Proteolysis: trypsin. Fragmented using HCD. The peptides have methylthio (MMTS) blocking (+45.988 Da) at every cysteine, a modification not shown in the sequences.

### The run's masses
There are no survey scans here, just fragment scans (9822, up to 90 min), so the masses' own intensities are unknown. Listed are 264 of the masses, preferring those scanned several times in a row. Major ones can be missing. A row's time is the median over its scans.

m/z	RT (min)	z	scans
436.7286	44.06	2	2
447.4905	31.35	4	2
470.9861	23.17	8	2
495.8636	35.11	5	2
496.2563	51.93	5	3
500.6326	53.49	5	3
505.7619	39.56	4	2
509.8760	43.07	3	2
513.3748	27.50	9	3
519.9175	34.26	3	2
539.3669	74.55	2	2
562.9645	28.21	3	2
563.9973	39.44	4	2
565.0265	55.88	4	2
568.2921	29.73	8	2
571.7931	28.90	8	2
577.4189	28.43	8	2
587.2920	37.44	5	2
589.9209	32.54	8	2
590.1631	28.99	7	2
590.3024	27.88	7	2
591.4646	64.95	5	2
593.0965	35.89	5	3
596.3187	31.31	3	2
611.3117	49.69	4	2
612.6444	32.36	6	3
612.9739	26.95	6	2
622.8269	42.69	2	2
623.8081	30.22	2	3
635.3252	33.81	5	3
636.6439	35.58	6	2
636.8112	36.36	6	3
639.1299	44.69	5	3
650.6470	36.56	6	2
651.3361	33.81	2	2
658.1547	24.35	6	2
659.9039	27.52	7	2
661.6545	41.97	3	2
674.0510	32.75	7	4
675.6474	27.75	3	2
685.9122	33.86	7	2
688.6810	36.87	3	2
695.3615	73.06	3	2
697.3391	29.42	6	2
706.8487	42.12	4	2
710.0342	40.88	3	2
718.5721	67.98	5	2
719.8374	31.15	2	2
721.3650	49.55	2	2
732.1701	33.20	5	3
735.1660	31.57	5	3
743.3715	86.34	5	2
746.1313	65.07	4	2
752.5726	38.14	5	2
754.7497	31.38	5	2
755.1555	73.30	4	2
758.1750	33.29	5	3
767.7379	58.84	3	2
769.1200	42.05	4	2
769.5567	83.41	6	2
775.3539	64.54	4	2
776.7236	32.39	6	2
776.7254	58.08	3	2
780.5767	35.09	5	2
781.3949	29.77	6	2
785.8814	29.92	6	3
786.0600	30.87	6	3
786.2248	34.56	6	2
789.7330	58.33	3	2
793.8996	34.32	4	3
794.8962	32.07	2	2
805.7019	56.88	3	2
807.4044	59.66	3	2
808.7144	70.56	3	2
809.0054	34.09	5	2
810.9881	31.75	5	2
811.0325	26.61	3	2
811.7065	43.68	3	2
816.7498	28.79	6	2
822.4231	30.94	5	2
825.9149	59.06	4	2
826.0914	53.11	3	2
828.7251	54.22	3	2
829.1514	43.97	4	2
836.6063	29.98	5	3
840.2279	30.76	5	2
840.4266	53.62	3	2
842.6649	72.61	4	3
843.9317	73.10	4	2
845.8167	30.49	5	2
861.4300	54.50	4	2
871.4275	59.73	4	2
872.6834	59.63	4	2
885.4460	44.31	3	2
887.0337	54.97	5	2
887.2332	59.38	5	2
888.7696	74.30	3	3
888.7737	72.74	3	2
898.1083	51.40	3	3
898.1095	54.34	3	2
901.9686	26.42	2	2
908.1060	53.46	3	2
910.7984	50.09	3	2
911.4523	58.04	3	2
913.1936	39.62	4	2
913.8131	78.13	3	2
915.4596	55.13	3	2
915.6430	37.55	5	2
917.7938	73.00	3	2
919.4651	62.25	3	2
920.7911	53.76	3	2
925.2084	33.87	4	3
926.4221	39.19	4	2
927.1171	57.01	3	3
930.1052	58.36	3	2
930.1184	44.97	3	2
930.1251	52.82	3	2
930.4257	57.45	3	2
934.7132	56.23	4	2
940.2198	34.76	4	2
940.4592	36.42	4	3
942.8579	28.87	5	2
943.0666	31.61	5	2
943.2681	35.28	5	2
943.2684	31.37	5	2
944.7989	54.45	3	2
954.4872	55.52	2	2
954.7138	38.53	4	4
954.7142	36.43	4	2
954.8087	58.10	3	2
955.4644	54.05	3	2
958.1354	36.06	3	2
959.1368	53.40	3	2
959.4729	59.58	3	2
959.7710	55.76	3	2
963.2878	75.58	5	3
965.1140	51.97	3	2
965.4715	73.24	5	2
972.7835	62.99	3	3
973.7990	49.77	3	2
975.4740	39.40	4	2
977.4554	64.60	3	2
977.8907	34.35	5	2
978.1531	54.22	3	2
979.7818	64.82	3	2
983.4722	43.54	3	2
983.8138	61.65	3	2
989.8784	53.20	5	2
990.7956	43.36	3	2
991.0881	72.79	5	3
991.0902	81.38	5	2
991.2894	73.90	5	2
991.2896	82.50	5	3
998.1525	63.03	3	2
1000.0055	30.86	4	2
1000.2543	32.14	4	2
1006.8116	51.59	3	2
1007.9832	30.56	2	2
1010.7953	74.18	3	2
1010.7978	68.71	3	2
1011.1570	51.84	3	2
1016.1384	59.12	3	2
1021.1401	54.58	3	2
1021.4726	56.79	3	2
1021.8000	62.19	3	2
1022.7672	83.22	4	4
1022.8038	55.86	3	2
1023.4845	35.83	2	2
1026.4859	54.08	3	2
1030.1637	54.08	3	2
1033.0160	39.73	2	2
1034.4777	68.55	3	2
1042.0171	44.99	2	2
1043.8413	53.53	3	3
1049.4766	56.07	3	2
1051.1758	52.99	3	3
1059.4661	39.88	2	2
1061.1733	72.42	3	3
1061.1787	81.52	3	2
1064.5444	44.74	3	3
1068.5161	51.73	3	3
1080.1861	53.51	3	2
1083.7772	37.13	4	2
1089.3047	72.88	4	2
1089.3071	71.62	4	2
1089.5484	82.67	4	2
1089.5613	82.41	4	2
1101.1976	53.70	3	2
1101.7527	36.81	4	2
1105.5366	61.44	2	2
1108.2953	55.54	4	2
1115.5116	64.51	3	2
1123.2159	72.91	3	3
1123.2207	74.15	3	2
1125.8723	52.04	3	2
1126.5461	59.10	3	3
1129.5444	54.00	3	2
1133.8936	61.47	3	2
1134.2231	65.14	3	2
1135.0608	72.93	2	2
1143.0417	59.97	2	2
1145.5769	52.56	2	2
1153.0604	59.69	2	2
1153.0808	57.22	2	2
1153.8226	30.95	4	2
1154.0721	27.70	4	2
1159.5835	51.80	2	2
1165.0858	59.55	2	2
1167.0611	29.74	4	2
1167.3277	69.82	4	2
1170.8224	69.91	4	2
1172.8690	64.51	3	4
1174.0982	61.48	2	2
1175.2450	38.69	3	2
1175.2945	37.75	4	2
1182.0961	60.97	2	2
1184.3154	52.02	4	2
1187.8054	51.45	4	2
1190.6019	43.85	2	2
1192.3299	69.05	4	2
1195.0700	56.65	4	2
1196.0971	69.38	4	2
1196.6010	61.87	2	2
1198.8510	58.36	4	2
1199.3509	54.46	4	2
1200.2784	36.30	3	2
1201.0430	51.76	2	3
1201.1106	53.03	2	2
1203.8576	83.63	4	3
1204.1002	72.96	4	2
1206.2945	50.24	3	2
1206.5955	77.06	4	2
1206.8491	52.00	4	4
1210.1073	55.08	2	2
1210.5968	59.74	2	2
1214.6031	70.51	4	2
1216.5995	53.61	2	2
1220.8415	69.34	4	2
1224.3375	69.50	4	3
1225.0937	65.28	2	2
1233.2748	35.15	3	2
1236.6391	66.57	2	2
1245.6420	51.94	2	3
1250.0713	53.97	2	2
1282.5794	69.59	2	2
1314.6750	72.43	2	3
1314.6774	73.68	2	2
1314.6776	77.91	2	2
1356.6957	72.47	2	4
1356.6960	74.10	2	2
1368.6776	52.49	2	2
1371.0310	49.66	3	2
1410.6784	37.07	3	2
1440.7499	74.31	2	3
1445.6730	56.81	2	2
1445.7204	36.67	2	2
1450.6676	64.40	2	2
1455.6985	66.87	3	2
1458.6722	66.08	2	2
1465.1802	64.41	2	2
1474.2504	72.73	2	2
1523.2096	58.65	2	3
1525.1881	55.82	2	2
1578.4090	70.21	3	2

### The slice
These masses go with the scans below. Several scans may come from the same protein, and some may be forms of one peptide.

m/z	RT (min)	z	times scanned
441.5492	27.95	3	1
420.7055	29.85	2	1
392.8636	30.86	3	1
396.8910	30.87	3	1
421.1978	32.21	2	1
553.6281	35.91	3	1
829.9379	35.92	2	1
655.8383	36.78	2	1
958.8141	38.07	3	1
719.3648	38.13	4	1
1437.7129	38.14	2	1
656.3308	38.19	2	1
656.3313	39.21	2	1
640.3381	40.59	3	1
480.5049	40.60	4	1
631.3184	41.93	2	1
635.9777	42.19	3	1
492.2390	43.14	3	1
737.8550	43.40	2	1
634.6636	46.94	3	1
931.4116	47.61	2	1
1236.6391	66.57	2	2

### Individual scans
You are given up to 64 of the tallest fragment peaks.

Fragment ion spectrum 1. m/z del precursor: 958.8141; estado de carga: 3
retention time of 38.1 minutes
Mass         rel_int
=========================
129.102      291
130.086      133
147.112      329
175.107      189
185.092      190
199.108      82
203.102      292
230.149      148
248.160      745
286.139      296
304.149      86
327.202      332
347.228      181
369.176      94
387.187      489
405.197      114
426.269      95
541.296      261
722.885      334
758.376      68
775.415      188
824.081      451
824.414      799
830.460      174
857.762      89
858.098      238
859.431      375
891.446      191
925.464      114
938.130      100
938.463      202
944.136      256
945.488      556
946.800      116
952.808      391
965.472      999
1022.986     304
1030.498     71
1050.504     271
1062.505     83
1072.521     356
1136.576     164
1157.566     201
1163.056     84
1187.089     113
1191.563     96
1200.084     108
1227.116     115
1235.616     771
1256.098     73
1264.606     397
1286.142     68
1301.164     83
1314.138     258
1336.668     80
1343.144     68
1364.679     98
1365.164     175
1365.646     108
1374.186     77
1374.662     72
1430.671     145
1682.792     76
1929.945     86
Fragment matches: 147.112 y1, 248.160 y2, 347.228 y3, 775.415 y7, 722.885 y13 2+, 859.431 y16 2+, 1929.945 y18, 965.472 y18 2+, 1022.986 y19 2+, 1072.521 y20 2+, 1136.576 y21 2+, 1187.089 y22 2+, 1235.616 y23 2+, 1286.142 y24 2+, 857.762 y24 3+, 1336.668 y25 2+, 891.446 y25 3+, 203.102 b2, 304.149 b3, 405.197 b4, 830.460 b8, 945.488 b9, 1157.566 b11, 1430.671 b14, 1050.504 b20 2+, 1200.084 b23 2+, 1264.606 b24 2+, 1314.138 b25 2+, 129.102 y1-H2O, 130.086 y1-NH3, 230.149 y2-H2O, 1227.116 y23-NH3 2+, 185.092 b2-H2O, 286.139 b3-H2O, 387.187 b4-H2O, 1191.563 b23-NH3 2+, 1256.098 b24-NH3 2+, 175.107 a2, 952.808 p-H2O 3+, 199.108 int TP, 327.202 int PTK, 426.269 int PTKV, 541.296 int PTKVD, 858.098 y24 3+ 13C
Likeliest peptide: TTTTPTKVDPDTGDVVERGEPTTEVTK
How sure: secure, 99%

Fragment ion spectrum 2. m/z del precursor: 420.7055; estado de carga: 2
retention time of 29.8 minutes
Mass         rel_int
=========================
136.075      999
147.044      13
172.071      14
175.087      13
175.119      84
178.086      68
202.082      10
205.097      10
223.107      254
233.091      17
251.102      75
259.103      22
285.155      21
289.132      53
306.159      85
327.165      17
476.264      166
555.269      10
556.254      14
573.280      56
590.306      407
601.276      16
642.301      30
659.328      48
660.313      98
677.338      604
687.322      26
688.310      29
Fragment matches: 175.119 y1, 306.159 y2, 476.264 y4, 590.306 y5, 677.338 y6, 251.102 b2, 289.132 y2-NH3, 573.280 y5-NH3, 659.328 y6-H2O, 660.313 y6-NH3, 233.091 b2-H2O, 223.107 a2, 172.071 int NG, 202.082 int SN, 259.103 int SNG, 285.155 int NGI, 136.075 immonium Y
Likeliest peptide: YSNGIMR
How sure: secure, 99%

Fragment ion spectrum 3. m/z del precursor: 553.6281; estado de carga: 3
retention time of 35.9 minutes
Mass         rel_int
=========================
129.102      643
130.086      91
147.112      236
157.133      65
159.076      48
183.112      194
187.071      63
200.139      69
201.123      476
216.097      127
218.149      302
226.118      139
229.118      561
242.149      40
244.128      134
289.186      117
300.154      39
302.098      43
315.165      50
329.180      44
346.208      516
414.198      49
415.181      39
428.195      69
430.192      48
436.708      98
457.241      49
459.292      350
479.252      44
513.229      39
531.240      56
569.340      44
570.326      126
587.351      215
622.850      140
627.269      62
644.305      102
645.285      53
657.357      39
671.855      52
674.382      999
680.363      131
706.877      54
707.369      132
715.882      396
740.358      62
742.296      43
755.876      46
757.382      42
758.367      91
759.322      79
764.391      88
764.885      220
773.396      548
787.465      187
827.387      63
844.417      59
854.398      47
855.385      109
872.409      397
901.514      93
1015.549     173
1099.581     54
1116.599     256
Fragment matches: 147.112 y1, 218.149 y2, 289.186 y3, 346.208 y4, 459.292 y5, 587.351 y6, 674.382 y7, 787.465 y8, 901.514 y9, 1015.549 y10, 1116.599 y11, 622.850 y12 2+, 680.363 y13 2+, 715.882 y14 2+, 773.396 y15 2+, 229.118 b2, 300.154 b3, 415.181 b4, 758.367 b7, 872.409 b8, 436.708 b8 2+, 129.102 y1-H2O, 130.086 y1-NH3, 200.139 y2-H2O, 329.180 y4-NH3, 570.326 y6-NH3, 657.357 y7-NH3, 1099.581 y11-NH3, 671.855 y13-NH3 2+, 706.877 y14-H2O 2+, 707.369 y14-NH3 2+, 764.391 y15-H2O 2+, 764.885 y15-NH3 2+, 740.358 b7-H2O, 854.398 b8-H2O, 855.385 b8-NH3, 428.195 b8-NH3 2+, 201.123 a2, 844.417 a8, 159.076 int DA-CO, 187.071 int DA, 216.097 int TN, 242.149 int QI, 244.128 int DK, 302.098 int DAD, 315.165 int ADK, 430.192 int DADK
Likeliest peptide: LDADKTNNLSQIGAAK
How sure: secure, 99%

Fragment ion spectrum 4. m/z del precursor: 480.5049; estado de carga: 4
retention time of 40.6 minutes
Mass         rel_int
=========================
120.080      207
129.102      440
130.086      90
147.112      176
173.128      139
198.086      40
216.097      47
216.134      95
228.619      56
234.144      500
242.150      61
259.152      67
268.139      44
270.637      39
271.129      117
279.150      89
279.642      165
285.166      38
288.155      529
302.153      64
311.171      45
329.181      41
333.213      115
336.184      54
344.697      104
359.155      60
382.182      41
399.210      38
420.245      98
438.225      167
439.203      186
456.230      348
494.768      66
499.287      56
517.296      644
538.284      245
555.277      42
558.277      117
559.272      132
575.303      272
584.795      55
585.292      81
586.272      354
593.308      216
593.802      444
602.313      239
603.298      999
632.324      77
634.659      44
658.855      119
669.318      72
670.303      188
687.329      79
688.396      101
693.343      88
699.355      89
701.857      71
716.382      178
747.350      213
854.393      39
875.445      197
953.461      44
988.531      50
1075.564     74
Fragment matches: 147.112 y1, 234.144 y2, 333.213 y3, 420.245 y4, 517.296 y5, 259.152 y5 2+, 632.324 y6, 747.350 y7, 875.445 y8, 438.225 y8 2+, 988.531 y9, 494.768 y9 2+, 1075.564 y10, 538.284 y10 2+, 602.313 y11 2+, 658.855 y12 2+, 285.166 b2, 399.210 b3, 456.230 b4, 228.619 b4 2+, 603.298 b5, 302.153 b5 2+, 716.382 b6, 701.857 b12 2+, 129.102 y1-H2O, 130.086 y1-NH3, 216.134 y2-H2O, 499.287 y5-H2O, 593.308 y11-H2O 2+, 593.802 y11-NH3 2+, 268.139 b2-NH3, 382.182 b3-NH3, 439.203 b4-NH3, 585.292 b5-H2O, 586.272 b5-NH3, 699.355 b6-NH3, 693.343 b12-NH3 2+, 575.303 a5, 198.086 int QS-H2O, 216.097 int QS, 242.150 int IQ, 311.171 int IQS-H2O, 329.181 int IQS, 359.155 int KDD, 120.080 immonium F
Likeliest peptide: QRNGFIQSLKDDPSVSK
How sure: secure, 99%

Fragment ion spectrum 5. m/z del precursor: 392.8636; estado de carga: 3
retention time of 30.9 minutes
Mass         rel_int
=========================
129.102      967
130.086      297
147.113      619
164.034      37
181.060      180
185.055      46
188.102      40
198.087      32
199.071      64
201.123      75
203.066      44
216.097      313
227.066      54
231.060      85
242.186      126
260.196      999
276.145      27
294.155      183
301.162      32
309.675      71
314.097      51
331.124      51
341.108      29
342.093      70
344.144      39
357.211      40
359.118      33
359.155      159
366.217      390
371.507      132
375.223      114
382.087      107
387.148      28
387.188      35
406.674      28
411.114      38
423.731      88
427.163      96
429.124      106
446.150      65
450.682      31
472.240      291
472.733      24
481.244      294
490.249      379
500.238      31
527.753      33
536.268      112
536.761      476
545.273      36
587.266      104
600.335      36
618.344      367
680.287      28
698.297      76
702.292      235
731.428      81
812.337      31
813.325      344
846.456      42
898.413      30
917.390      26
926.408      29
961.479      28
Fragment matches: 147.113 y1, 260.196 y2, 375.223 y3, 490.249 y4, 618.344 y5, 309.675 y5 2+, 731.428 y6, 366.217 y6 2+, 846.456 y7, 423.731 y7 2+, 961.479 y8, 481.244 y8 2+, 545.273 y9 2+, 216.097 b2, 331.124 b3, 446.150 b4, 917.390 b8, 129.102 y1-H2O, 130.086 y1-NH3, 242.186 y2-H2O, 357.211 y3-H2O, 472.240 y4-H2O, 600.335 y5-H2O, 301.162 y5-NH3 2+, 472.733 y8-NH3 2+, 536.268 y9-H2O 2+, 536.761 y9-NH3 2+, 198.087 b2-H2O, 199.071 b2-NH3, 314.097 b3-NH3, 429.124 b4-NH3, 450.682 b8-NH3 2+, 188.102 a2, 387.188 p-NH3 3+, 203.066 int DD-CO, 231.060 int DD, 344.144 int DDL, 359.118 int QDD, 359.155 int KDD
Likeliest peptide: SQDDLKDDLK
How sure: secure, 99%

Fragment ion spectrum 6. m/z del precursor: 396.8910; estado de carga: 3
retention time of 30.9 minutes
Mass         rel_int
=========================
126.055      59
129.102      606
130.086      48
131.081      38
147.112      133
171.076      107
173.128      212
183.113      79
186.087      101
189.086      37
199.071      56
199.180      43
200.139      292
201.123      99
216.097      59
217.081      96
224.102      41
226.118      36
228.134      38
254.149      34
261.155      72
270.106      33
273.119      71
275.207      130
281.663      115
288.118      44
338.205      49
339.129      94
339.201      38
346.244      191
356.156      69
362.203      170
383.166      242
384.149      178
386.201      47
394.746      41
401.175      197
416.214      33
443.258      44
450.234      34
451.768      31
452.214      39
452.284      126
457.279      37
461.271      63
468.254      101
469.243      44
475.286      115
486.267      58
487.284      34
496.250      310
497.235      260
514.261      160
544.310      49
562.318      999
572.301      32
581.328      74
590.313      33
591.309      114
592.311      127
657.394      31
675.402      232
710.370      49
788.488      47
Fragment matches: 147.112 y1, 275.207 y2, 346.244 y3, 475.286 y4, 562.318 y5, 281.663 y5 2+, 675.402 y6, 338.205 y6 2+, 788.488 y7, 394.746 y7 2+, 451.768 y8 2+, 487.284 y9 2+, 216.097 b2, 401.175 b4, 514.261 b5, 129.102 y1-H2O, 130.086 y1-NH3, 457.279 y4-H2O, 544.310 y5-H2O, 657.394 y6-H2O, 443.258 y8-NH3 2+, 199.071 b2-NH3, 270.106 b3-NH3, 383.166 b4-H2O, 384.149 b4-NH3, 496.250 b5-H2O, 497.235 b5-NH3, 486.267 a5, 173.128 int LS-CO, 183.113 int LS-H2O, 186.087 int AN, 189.086 int SE-CO, 200.139 int AK, 201.123 int LS, 217.081 int SE, 228.134 int NL, 273.119 int SAN, 288.118 int SEA, 386.201 int SANL, 416.214 int SEAK
Likeliest peptide: QSANLLSEAKK
How sure: secure, 99%

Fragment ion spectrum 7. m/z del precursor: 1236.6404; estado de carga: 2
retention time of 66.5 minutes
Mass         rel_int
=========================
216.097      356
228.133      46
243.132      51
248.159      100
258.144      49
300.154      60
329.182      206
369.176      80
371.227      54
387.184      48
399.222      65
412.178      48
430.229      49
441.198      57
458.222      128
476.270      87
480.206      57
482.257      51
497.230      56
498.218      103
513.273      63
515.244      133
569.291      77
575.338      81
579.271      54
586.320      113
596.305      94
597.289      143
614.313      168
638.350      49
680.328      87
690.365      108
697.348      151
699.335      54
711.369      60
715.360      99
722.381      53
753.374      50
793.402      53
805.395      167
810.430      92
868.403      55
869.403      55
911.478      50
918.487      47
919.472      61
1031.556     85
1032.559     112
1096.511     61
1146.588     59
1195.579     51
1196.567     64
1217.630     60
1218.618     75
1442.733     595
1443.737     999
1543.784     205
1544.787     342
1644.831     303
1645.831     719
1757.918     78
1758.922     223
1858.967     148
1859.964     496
Fragment matches: 248.159 y2, 476.270 y4, 575.338 y5, 690.365 y6, 805.395 y7, 918.487 y8, 1031.556 y9, 1146.588 y10, 1217.630 y11, 1442.733 y13, 1543.784 y14, 1644.831 y15, 1757.918 y16, 1858.967 y17, 216.097 b2, 329.182 b3, 458.222 b4, 515.244 b5, 614.313 b6, 715.360 b7, 441.198 b4-NH3, 497.230 b5-H2O, 498.218 b5-NH3, 596.305 b6-H2O, 597.289 b6-NH3, 697.348 b7-H2O, 810.430 b8-H2O, 911.478 b9-H2O, 430.229 a4, 586.320 a6, 228.133 int NL, 243.132 int LE, 258.144 int GVT, 300.154 int LEG, 371.227 int GVTI, 387.184 int EGVT, 399.222 int LEGV, 638.350 int PQADLI, 1443.737 y13 13C, 1544.787 y14 13C
Likeliest peptide: TNLEGVTITTPQADLIDDVEVTK
How sure: secure, 99%

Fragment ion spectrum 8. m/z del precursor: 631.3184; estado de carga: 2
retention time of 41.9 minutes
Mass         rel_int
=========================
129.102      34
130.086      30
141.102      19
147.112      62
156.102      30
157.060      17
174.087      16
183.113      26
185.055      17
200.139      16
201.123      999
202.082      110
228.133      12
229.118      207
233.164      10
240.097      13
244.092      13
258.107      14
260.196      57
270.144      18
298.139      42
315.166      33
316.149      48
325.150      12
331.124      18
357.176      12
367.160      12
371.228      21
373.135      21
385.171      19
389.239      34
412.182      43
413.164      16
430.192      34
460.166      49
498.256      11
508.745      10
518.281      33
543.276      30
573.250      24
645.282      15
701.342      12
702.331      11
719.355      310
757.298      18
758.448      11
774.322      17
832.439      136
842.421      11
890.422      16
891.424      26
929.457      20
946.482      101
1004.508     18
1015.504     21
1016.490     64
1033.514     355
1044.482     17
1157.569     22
Fragment matches: 147.112 y1, 260.196 y2, 389.239 y3, 518.281 y4, 719.355 y6, 832.439 y7, 946.482 y8, 1033.514 y9, 229.118 b2, 316.149 b3, 430.192 b4, 543.276 b5, 129.102 y1-H2O, 130.086 y1-NH3, 371.228 y3-H2O, 701.342 y6-H2O, 702.331 y6-NH3, 929.457 y8-NH3, 1015.504 y9-H2O, 1016.490 y9-NH3, 508.745 y9-NH3 2+, 298.139 b3-H2O, 412.182 b4-H2O, 413.164 b4-NH3, 201.123 a2, 174.087 int SN-CO, 200.139 int NL-CO, 202.082 int SN, 228.133 int NL, 244.092 int NE, 315.166 int ISN, 331.124 int SNE, 373.135 int NEE, 460.166 int SNEE
Likeliest peptide: DISNLSNEEIK
How sure: secure, 99%

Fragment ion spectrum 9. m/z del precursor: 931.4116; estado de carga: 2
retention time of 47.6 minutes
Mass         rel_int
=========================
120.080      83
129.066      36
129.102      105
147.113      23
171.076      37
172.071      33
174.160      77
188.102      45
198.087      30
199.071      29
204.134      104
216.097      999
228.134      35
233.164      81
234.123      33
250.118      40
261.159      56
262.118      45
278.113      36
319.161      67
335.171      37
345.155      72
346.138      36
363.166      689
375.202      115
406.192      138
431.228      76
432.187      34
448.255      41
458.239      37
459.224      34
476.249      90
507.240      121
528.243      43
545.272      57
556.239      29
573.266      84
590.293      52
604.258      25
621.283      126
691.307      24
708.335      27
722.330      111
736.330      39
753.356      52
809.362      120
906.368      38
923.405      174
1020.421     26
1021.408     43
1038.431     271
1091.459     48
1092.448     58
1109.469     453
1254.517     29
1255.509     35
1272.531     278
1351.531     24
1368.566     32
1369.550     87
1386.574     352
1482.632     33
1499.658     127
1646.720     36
Fragment matches: 147.113 y1, 204.134 y2, 319.161 y3, 406.192 y4, 507.240 y5, 621.283 y6, 722.330 y7, 809.362 y8, 923.405 y9, 1038.431 y10, 1109.469 y11, 1272.531 y12, 1386.574 y13, 1499.658 y14, 1646.720 y15, 216.097 b2, 363.166 b3, 476.249 b4, 590.293 b5, 753.356 b6, 129.102 y1-H2O, 604.258 y6-NH3, 1020.421 y10-H2O, 1021.408 y10-NH3, 1091.459 y11-H2O, 1092.448 y11-NH3, 1254.517 y12-H2O, 1255.509 y12-NH3, 1368.566 y13-H2O, 1369.550 y13-NH3, 1482.632 y14-NH3, 198.087 b2-H2O, 199.071 b2-NH3, 345.155 b3-H2O, 346.138 b3-NH3, 458.239 b4-H2O, 459.224 b4-NH3, 573.266 b5-NH3, 736.330 b6-NH3, 188.102 a2, 335.171 a3, 448.255 a4, 228.134 int LN, 233.164 int FL-CO, 234.123 int NF-CO, 250.118 int NY-CO, 261.159 int FL, 262.118 int NF, 278.113 int NY, 375.202 int NFL, 120.080 immonium F
Likeliest peptide: TNFLNYADNSTNTSDGK
How sure: secure, 99%

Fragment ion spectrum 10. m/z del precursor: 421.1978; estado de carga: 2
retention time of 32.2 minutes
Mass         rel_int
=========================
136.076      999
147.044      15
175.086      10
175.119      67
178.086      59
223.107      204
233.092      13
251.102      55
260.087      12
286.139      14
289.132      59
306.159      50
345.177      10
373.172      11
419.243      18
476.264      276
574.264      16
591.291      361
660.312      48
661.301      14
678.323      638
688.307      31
Relative to scan 2, this peptide measures about 0.98 Da heavier. Shared peaks include scan 2's b2, y1, y2 and y4. Shifted by that mass: scan 2's y5 to 591.291, y6 to 678.323.
Fragment matches: 175.119 y1, 306.159 y2, 419.243 y3, 476.264 y4, 591.291 y5, 678.323 y6, 251.102 b2, 289.132 y2-NH3, 574.264 y5-NH3, 660.312 y6-H2O, 661.301 y6-NH3, 233.092 b2-H2O, 223.107 a2, 260.087 int SN[+0.9840]G, 286.139 int N[+0.9840]GI, 373.172 int SN[+0.9840]GI, 136.076 immonium Y
Likeliest peptide: YSN[+0.9840]GIMR
How sure: secure, 99%

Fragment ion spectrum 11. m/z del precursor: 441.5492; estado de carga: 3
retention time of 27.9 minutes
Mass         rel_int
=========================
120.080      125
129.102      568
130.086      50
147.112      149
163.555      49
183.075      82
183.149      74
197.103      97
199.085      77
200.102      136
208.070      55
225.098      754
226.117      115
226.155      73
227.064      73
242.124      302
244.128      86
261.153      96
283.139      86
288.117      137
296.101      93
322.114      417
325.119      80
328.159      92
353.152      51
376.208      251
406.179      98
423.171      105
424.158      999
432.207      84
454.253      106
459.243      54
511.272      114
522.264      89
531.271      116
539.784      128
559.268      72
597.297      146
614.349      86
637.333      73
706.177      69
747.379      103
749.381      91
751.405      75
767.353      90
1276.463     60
Fragment matches: 288.117 y3, 614.349 y6, 751.405 y7, 376.208 y7 2+, 454.253 y9 2+, 511.272 y10 2+, 539.784 y11 2+, 597.297 y12 2+, 531.271 y11-NH3 2+, 227.064 b2-H2O
Likeliest peptide: EDGNGVHVVKPGD
How sure: secure, 99%

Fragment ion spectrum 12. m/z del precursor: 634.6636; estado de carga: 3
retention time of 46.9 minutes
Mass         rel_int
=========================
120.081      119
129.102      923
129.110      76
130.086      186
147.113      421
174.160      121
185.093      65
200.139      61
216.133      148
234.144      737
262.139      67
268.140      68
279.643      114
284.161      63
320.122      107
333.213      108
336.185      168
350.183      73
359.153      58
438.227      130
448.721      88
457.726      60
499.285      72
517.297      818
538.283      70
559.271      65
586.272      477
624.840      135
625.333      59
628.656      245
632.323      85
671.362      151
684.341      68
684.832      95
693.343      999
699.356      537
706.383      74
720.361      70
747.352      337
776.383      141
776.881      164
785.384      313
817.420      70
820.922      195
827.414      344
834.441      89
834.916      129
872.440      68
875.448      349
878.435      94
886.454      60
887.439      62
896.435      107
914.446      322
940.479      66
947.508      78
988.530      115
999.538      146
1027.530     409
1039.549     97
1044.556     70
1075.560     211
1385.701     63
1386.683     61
Against scan 4, this peptide measures about 17.02 Da lighter. Shared peaks include that scan's y5, y6, y7, y8, y8 2+, y9, y10 and y10 2+. Moved by the same mass, divided by the ion's charge: that scan's b2 to 268.140, b5 to 586.272, b6 to 699.356, b12 2+ to 693.343.
Fragment matches: 147.113 y1, 234.144 y2, 333.213 y3, 517.297 y5, 632.323 y6, 747.352 y7, 875.448 y8, 438.227 y8 2+, 988.530 y9, 1075.560 y10, 538.283 y10 2+, 268.140 b2, 586.272 b5, 699.356 b6, 350.183 b6 2+, 827.414 b7, 914.446 b8, 457.726 b8 2+, 1027.530 b9, 693.343 b12 2+, 785.384 b14 2+, 834.916 b15 2+, 878.435 b16 2+, 129.102 y1-H2O, 130.086 y1-NH3, 216.133 y2-H2O, 499.285 y5-H2O, 896.435 b8-H2O, 448.721 b8-H2O 2+, 684.341 b12-H2O 2+, 684.832 b12-NH3 2+, 776.383 b14-H2O 2+, 671.362 a6, 886.454 a8, 999.538 a9, 628.656 p-H2O 3+, 185.093 int PS, 284.161 int PSV, 359.153 int KDD, 120.081 immonium F, 776.881 b14-H2O 2+ 13C
Likeliest peptide: [-17.0265]-QRNGFIQSLKDDPSVSK
How sure: secure, 99%

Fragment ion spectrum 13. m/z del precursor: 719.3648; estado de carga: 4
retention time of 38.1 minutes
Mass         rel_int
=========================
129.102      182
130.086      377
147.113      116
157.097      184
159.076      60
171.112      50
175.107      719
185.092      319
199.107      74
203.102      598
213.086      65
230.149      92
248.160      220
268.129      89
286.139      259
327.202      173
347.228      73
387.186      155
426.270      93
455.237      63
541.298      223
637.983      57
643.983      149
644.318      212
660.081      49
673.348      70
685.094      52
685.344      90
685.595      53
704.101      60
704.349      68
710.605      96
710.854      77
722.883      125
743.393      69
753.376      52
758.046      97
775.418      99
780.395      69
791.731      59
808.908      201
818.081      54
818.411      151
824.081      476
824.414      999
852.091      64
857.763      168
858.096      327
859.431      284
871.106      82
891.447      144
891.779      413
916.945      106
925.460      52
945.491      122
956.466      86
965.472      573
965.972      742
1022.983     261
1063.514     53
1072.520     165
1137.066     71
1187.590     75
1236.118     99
Same neutral mass as scan 1, at another charge and at about the same time. Recurring here: scan 1's y7, y13 2+, y16 2+, y18 2+, y19 2+, y20 2+, y24 3+ and y25 3+.
Fragment matches: 147.113 y1, 248.160 y2, 347.228 y3, 775.418 y7, 673.348 y12 2+, 722.883 y13 2+, 780.395 y14 2+, 808.908 y15 2+, 859.431 y16 2+, 916.945 y17 2+, 965.472 y18 2+, 643.983 y18 3+, 1022.983 y19 2+, 1072.520 y20 2+, 758.046 y21 3+, 791.731 y22 3+, 824.081 y23 3+, 857.763 y24 3+, 891.447 y25 3+, 203.102 b2, 945.491 b9, 129.102 y1-H2O, 130.086 y1-NH3, 230.149 y2-H2O, 956.466 y18-H2O 2+, 1063.514 y20-H2O 2+, 185.092 b2-H2O, 286.139 b3-H2O, 387.186 b4-H2O, 175.107 a2, 159.076 int TG, 171.112 int TP-CO, 199.107 int TP, 213.086 int DP, 327.202 int PTK, 426.270 int PTKV, 541.298 int PTKVD, 644.318 y18 3+ 13C, 824.414 y23 3+ 13C, 858.096 y24 3+ 13C, 891.779 y25 3+ 13C, 965.972 y18 2+ 13C
Likeliest peptide: TTTTPTKVDPDTGDVVERGEPTTEVTK
How sure: secure, 99%

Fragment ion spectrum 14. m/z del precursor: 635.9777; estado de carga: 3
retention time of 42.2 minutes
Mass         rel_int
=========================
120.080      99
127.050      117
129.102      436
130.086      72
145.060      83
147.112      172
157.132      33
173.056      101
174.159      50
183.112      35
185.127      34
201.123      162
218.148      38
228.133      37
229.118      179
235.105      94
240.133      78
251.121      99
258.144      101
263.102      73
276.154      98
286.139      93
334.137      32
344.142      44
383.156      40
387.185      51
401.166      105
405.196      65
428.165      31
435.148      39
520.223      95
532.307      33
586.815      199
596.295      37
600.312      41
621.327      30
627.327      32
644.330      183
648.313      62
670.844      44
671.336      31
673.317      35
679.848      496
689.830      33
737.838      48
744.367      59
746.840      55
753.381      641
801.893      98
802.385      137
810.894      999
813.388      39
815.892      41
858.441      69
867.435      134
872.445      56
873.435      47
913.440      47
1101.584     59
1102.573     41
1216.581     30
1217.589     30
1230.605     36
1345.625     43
Fragment matches: 147.112 y1, 276.154 y2, 405.196 y3, 520.223 y4, 648.313 y5, 1101.584 y9, 586.815 y10 2+, 644.330 y11 2+, 679.848 y12 2+, 753.381 y13 2+, 810.894 y14 2+, 867.435 y15 2+, 173.056 b2, 286.139 b3, 401.166 b4, 815.892 b15 2+, 129.102 y1-H2O, 130.086 y1-NH3, 387.185 y3-H2O, 670.844 y12-H2O 2+, 671.336 y12-NH3 2+, 801.893 y14-H2O 2+, 802.385 y14-NH3 2+, 383.156 b4-H2O, 145.060 a2, 258.144 a3, 201.123 int DI-CO, 229.118 int DI, 235.105 int DF-CO, 263.102 int DF, 334.137 int DFA, 344.142 int DID, 120.080 immonium F
Likeliest peptide: GDIDFADASRPIKDEEK
How sure: secure, 99%

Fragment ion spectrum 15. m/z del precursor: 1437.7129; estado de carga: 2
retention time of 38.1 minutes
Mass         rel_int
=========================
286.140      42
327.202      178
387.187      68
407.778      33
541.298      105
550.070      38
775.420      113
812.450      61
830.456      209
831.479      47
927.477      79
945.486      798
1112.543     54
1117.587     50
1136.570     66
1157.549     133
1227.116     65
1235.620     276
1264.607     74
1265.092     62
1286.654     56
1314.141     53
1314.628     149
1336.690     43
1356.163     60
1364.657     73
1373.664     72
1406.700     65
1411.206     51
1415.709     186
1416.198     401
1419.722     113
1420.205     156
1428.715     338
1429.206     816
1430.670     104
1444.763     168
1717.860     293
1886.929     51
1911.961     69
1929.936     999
Same neutral mass as scan 1, in a different charge state and at about the same time. The peaks in common include that scan's b9, b14, b24 2+, b25 2+, y7, y18, y21 2+ and y23 2+.
Fragment matches: 775.420 y7, 1117.587 y10, 1444.763 y13, 1717.860 y16, 1929.936 y18, 1136.570 y21 2+, 1235.620 y23 2+, 830.456 b8, 945.486 b9, 1430.670 b14, 1264.607 b24 2+, 1314.141 b25 2+, 1364.657 b26 2+, 1227.116 y23-NH3 2+, 286.140 b3-H2O, 387.187 b4-H2O, 812.450 b8-H2O, 927.477 b9-H2O, 1356.163 b26-NH3 2+, 1428.715 p-H2O 2+, 1429.206 p-NH3 2+, 327.202 int PTK, 541.298 int PTKVD
Likeliest peptide: TTTTPTKVDPDTGDVVERGEPTTEVTK
How sure: probable, 90%

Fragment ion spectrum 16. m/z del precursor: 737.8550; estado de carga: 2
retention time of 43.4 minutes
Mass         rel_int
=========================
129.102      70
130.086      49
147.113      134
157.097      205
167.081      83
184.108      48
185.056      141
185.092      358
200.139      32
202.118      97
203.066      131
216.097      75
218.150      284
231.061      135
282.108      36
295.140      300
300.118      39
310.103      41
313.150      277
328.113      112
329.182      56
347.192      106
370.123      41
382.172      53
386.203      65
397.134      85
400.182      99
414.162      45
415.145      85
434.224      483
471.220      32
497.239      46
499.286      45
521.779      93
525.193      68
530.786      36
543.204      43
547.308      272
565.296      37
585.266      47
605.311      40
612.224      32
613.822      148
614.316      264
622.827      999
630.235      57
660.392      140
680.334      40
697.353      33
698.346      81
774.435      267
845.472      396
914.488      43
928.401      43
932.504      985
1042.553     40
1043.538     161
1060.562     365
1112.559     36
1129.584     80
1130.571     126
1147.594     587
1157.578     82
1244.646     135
Fragment matches: 147.113 y1, 218.150 y2, 347.192 y3, 434.224 y4, 547.308 y5, 660.392 y6, 774.435 y7, 845.472 y8, 932.504 y9, 1060.562 y10, 530.786 y10 2+, 1147.594 y11, 1244.646 y12, 622.827 y12 2+, 680.334 y13 2+, 231.061 b2, 328.113 b3, 415.145 b4, 543.204 b5, 630.235 b6, 928.401 b9, 129.102 y1-H2O, 130.086 y1-NH3, 200.139 y2-H2O, 329.182 y3-H2O, 914.488 y9-H2O, 1042.553 y10-H2O, 1043.538 y10-NH3, 521.779 y10-H2O 2+, 1129.584 y11-H2O, 1130.571 y11-NH3, 565.296 y11-H2O 2+, 613.822 y12-H2O 2+, 614.316 y12-NH3 2+, 310.103 b3-H2O, 397.134 b4-H2O, 525.193 b5-H2O, 612.224 b6-H2O, 203.066 a2, 300.118 a3, 157.097 int PS-CO, 167.081 int PS-H2O, 185.092 int PS, 216.097 int SQ, 295.140 int PSQ-H2O, 313.150 int PSQ, 386.203 int SANL, 400.182 int PSQS, 471.220 int PSQSA, 585.266 int PSQSAN
Likeliest peptide: DDPSQSANLLSEAK
How sure: secure, 99%

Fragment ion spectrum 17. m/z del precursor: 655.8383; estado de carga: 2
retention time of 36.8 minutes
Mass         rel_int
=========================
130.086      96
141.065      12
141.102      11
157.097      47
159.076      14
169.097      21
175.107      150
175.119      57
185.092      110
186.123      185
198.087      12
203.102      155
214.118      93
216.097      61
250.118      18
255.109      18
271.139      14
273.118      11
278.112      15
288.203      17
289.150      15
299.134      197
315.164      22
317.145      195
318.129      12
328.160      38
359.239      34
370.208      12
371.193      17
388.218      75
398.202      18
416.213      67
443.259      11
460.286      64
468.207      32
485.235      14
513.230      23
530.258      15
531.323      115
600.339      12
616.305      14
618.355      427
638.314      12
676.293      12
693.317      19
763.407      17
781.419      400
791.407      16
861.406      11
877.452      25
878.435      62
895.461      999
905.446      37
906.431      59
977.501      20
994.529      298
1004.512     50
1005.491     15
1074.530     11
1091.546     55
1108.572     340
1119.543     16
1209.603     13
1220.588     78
Fragment matches: 175.119 y1, 288.203 y2, 359.239 y3, 460.286 y4, 531.323 y5, 618.355 y6, 781.419 y7, 895.461 y8, 994.529 y9, 1108.572 y10, 203.102 b2, 317.145 b3, 416.213 b4, 530.258 b5, 693.317 b6, 443.259 y4-NH3, 600.339 y6-H2O, 763.407 y7-H2O, 877.452 y8-H2O, 878.435 y8-NH3, 977.501 y9-NH3, 1091.546 y10-NH3, 185.092 b2-H2O, 299.134 b3-H2O, 398.202 b4-H2O, 513.230 b5-NH3, 676.293 b6-NH3, 175.107 a2, 289.150 a3, 388.218 a4, 141.065 int SA-H2O, 159.076 int SA, 186.123 int NV-CO, 198.087 int TN-H2O, 214.118 int NV, 216.097 int TN, 250.118 int NY-CO, 278.112 int NY, 315.164 int TNV, 328.160 int NVN
Likeliest peptide: TTNVNYSATALR
How sure: secure, 99%

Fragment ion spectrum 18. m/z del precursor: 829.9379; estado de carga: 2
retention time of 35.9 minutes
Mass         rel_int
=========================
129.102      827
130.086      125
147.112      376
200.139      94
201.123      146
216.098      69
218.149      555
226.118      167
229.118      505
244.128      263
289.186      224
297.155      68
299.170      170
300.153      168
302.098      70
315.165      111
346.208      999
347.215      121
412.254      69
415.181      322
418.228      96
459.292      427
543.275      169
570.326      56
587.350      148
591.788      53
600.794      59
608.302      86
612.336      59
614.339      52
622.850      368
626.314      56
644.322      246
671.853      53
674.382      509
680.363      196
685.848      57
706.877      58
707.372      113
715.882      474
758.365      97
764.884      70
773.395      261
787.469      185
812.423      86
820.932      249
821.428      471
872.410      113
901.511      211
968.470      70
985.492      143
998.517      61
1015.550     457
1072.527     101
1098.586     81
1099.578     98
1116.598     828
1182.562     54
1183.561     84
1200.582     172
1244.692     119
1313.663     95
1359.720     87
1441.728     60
Same neutral mass as scan 3, in a different charge state and at about the same time. Recurring here: that scan's y8, y9, y10, y11, y12 2+, y13 2+, y14 2+ and y15 2+.
Fragment matches: 147.112 y1, 218.149 y2, 289.186 y3, 346.208 y4, 459.292 y5, 587.350 y6, 674.382 y7, 787.469 y8, 901.511 y9, 1015.550 y10, 1116.598 y11, 1244.692 y12, 622.850 y12 2+, 1359.720 y13, 680.363 y13 2+, 715.882 y14 2+, 773.395 y15 2+, 229.118 b2, 300.153 b3, 415.181 b4, 543.275 b5, 644.322 b6, 758.365 b7, 872.410 b8, 985.492 b9, 1072.527 b10, 1200.582 b11, 600.794 b11 2+, 1313.663 b12, 685.848 b13 2+, 1441.728 b14, 129.102 y1-H2O, 130.086 y1-NH3, 200.139 y2-H2O, 570.326 y6-NH3, 998.517 y10-NH3, 1098.586 y11-H2O, 1099.578 y11-NH3, 614.339 y12-NH3 2+, 671.853 y13-NH3 2+, 706.877 y14-H2O 2+, 707.372 y14-NH3 2+, 764.884 y15-NH3 2+, 626.314 b6-H2O, 968.470 b9-NH3, 1182.562 b11-H2O, 1183.561 b11-NH3, 591.788 b11-H2O 2+, 201.123 a2, 820.932 p-H2O 2+, 821.428 p-NH3 2+, 216.098 int TN, 244.128 int DK, 299.170 int QIG, 302.098 int DAD, 315.165 int ADK
Likeliest peptide: LDADKTNNLSQIGAAK
How sure: secure, 99%

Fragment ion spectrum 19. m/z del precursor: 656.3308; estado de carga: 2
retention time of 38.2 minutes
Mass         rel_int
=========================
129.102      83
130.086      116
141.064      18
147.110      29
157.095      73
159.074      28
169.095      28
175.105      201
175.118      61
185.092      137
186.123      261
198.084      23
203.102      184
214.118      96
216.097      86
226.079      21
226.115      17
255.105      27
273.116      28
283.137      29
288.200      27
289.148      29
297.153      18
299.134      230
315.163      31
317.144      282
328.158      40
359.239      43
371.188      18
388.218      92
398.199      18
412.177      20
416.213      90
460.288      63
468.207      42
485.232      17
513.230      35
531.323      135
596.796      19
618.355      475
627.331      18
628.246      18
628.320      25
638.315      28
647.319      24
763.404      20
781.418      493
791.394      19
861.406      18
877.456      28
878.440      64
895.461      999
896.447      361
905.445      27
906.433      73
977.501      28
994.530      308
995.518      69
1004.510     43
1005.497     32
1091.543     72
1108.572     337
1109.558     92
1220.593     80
Fragment matches: 175.118 y1, 288.200 y2, 359.239 y3, 460.288 y4, 531.323 y5, 618.355 y6, 781.418 y7, 895.461 y8, 994.530 y9, 1108.572 y10, 203.102 b2, 317.144 b3, 416.213 b4, 763.404 y7-H2O, 877.456 y8-H2O, 878.440 y8-NH3, 977.501 y9-NH3, 1091.543 y10-NH3, 596.796 y11-NH3 2+, 185.092 b2-H2O, 299.134 b3-H2O, 398.199 b4-H2O, 513.230 b5-NH3, 175.105 a2, 289.148 a3, 388.218 a4, 647.319 p-NH3 2+, 186.123 int NV-CO, 214.118 int NV, 216.097 int TN, 297.153 int TNV-H2O, 315.163 int TNV, 328.158 int NVN
Likeliest peptide: TTNVNYSATALR with an M+1 precursor
How sure: favoured, 80%
Other possibilities: TTNVN[+0.9840]YSATALR - outside chance, 10%
The 1 Da shift has two readings: isotope or deamidation.

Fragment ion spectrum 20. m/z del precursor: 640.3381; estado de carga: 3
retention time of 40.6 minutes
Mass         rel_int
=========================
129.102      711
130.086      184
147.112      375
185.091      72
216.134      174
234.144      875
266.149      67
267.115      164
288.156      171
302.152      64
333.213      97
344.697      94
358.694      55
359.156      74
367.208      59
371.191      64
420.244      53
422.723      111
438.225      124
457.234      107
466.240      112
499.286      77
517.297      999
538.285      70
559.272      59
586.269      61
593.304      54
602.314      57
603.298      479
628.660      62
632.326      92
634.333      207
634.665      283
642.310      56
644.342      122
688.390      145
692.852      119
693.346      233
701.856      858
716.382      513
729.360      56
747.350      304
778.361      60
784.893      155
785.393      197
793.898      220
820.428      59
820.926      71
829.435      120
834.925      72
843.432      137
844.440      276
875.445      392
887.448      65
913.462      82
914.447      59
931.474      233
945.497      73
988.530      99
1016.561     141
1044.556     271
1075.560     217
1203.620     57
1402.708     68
Same neutral mass as scan 4, in a different charge state and at about the same time. Recurring here: scan 4's y6, y7, y8, y8 2+, y9, y10, y10 2+ and y11 2+.
Fragment matches: 147.112 y1, 234.144 y2, 333.213 y3, 420.244 y4, 517.297 y5, 632.326 y6, 747.350 y7, 875.445 y8, 438.225 y8 2+, 988.530 y9, 1075.560 y10, 538.285 y10 2+, 1203.620 y11, 602.314 y11 2+, 603.298 b5, 302.152 b5 2+, 716.382 b6, 358.694 b6 2+, 844.440 b7, 422.723 b7 2+, 931.474 b8, 466.240 b8 2+, 1044.556 b9, 644.342 b11 2+, 1402.708 b12, 701.856 b12 2+, 793.898 b14 2+, 843.432 b15 2+, 129.102 y1-H2O, 130.086 y1-NH3, 216.134 y2-H2O, 499.286 y5-H2O, 593.304 y11-H2O 2+, 586.269 b5-NH3, 913.462 b8-H2O, 914.447 b8-NH3, 457.234 b8-H2O 2+, 692.852 b12-H2O 2+, 693.346 b12-NH3 2+, 784.893 b14-H2O 2+, 834.925 b15-NH3 2+, 688.390 a6, 1016.561 a9, 634.333 p-H2O 3+, 634.665 p-NH3 3+, 185.091 int PS, 359.156 int KDD, 371.191 int PSVS, 785.393 b14-H2O 2+ 13C
Likeliest peptide: QRNGFIQSLKDDPSVSK
How sure: secure, 99%

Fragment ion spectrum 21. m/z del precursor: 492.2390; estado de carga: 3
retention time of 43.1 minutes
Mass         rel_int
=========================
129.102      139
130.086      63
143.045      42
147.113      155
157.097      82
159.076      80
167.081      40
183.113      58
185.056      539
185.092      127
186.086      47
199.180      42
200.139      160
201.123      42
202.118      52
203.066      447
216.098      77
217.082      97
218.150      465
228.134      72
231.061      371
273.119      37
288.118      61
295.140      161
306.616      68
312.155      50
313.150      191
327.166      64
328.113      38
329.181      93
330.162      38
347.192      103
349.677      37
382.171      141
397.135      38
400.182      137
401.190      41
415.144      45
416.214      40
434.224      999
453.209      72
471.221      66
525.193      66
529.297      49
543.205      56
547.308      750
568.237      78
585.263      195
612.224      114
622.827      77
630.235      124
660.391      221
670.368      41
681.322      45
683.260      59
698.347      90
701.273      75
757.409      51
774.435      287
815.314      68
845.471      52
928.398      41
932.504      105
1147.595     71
The same neutral mass as scan 16, in a different charge state and at about the same time. Recurring here: that scan's y4, y5, y6, y7, y8, y9, y11 and y12 2+.
Fragment matches: 147.113 y1, 218.150 y2, 347.192 y3, 434.224 y4, 547.308 y5, 660.391 y6, 774.435 y7, 845.471 y8, 932.504 y9, 1147.595 y11, 622.827 y12 2+, 231.061 b2, 328.113 b3, 415.144 b4, 543.205 b5, 630.235 b6, 701.273 b7, 815.314 b8, 928.398 b9, 129.102 y1-H2O, 130.086 y1-NH3, 200.139 y2-H2O, 201.123 y2-NH3, 329.181 y3-H2O, 330.162 y3-NH3, 416.214 y4-H2O, 529.297 y5-H2O, 757.409 y7-NH3, 397.135 b4-H2O, 525.193 b5-H2O, 612.224 b6-H2O, 683.260 b7-H2O, 203.066 a2, 157.097 int PS-CO, 159.076 int SA, 167.081 int PS-H2O, 185.092 int PS, 186.086 int AN, 216.098 int SQ, 217.082 int SE, 228.134 int NL, 273.119 int SAN, 288.118 int SEA, 295.140 int PSQ-H2O, 313.150 int PSQ, 400.182 int PSQS, 471.221 int PSQSA, 585.263 int PSQSAN
Likeliest peptide: DDPSQSANLLSEAK
How sure: secure, 99%

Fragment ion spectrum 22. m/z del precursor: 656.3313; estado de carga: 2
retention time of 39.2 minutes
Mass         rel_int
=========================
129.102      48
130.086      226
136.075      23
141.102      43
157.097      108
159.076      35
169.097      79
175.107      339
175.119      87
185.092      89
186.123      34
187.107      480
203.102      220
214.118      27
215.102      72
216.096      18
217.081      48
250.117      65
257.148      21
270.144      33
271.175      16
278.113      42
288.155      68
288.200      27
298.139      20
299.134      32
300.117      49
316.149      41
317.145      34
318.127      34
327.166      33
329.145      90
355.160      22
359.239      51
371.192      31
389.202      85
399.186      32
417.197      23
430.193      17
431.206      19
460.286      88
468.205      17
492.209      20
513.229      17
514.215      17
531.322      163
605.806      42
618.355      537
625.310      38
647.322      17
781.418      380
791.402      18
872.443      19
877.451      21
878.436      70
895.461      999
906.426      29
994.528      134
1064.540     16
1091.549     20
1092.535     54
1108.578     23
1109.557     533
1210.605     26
Against scan 17, the neutral mass is about 0.99 Da heavier. Recurring here: that scan's y2, y3, y4, y5, y6, y7, y8 and y9. Shifted by that mass: scan 17's b3 to 318.127, b4 to 417.197, y10 to 1109.557.
Fragment matches: 175.119 y1, 288.200 y2, 359.239 y3, 460.286 y4, 531.322 y5, 618.355 y6, 781.418 y7, 895.461 y8, 994.528 y9, 1109.557 y10, 1210.605 y11, 605.806 y11 2+, 203.102 b2, 318.127 b3, 417.197 b4, 271.175 y2-NH3, 877.451 y8-H2O, 878.436 y8-NH3, 1091.549 y10-H2O, 1092.535 y10-NH3, 185.092 b2-H2O, 300.117 b3-H2O, 399.186 b4-H2O, 513.229 b5-H2O, 514.215 b5-NH3, 175.107 a2, 389.202 a4, 647.322 p-H2O 2+, 159.076 int SA, 186.123 int VN-CO, 187.107 int N[+0.9840]V-CO, 214.118 int VN, 215.102 int N[+0.9840]V, 217.081 int TN[+0.9840], 250.117 int NY-CO, 278.113 int NY, 298.139 int TN[+0.9840]V-H2O, 316.149 int TN[+0.9840]V, 329.145 int N[+0.9840]VN, 430.193 int TN[+0.9840]VN, 492.209 int N[+0.9840]VNY, 136.075 immonium Y
Likeliest peptide: TTN[+0.9840]VNYSATALR
How sure: secure, 99%

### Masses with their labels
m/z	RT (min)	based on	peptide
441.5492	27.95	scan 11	EDGNGVHVVKPGD
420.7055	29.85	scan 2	YSNGIMR
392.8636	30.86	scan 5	SQDDLKDDLK
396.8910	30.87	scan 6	QSANLLSEAKK
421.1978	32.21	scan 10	YSN[+0.9840]GIMR
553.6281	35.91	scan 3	LDADKTNNLSQIGAAK
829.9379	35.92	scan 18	LDADKTNNLSQIGAAK
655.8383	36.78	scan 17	TTNVNYSATALR
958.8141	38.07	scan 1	TTTTPTKVDPDTGDVVERGEPTTEVTK
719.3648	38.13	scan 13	TTTTPTKVDPDTGDVVERGEPTTEVTK
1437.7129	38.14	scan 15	TTTTPTKVDPDTGDVVERGEPTTEVTK
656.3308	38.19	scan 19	TTNVNYSATALR with an M+1 precursor (uncertain)
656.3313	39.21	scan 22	TTN[+0.9840]VNYSATALR
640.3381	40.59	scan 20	QRNGFIQSLKDDPSVSK
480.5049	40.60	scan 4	QRNGFIQSLKDDPSVSK
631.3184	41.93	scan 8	DISNLSNEEIK
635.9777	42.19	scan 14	GDIDFADASRPIKDEEK
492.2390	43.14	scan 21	DDPSQSANLLSEAK
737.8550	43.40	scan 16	DDPSQSANLLSEAK
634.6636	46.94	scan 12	[-17.0265]-QRNGFIQSLKDDPSVSK
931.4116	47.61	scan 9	TNFLNYADNSTNTSDGK
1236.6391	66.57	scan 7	TNLEGVTITTPQADLIDDVEVTK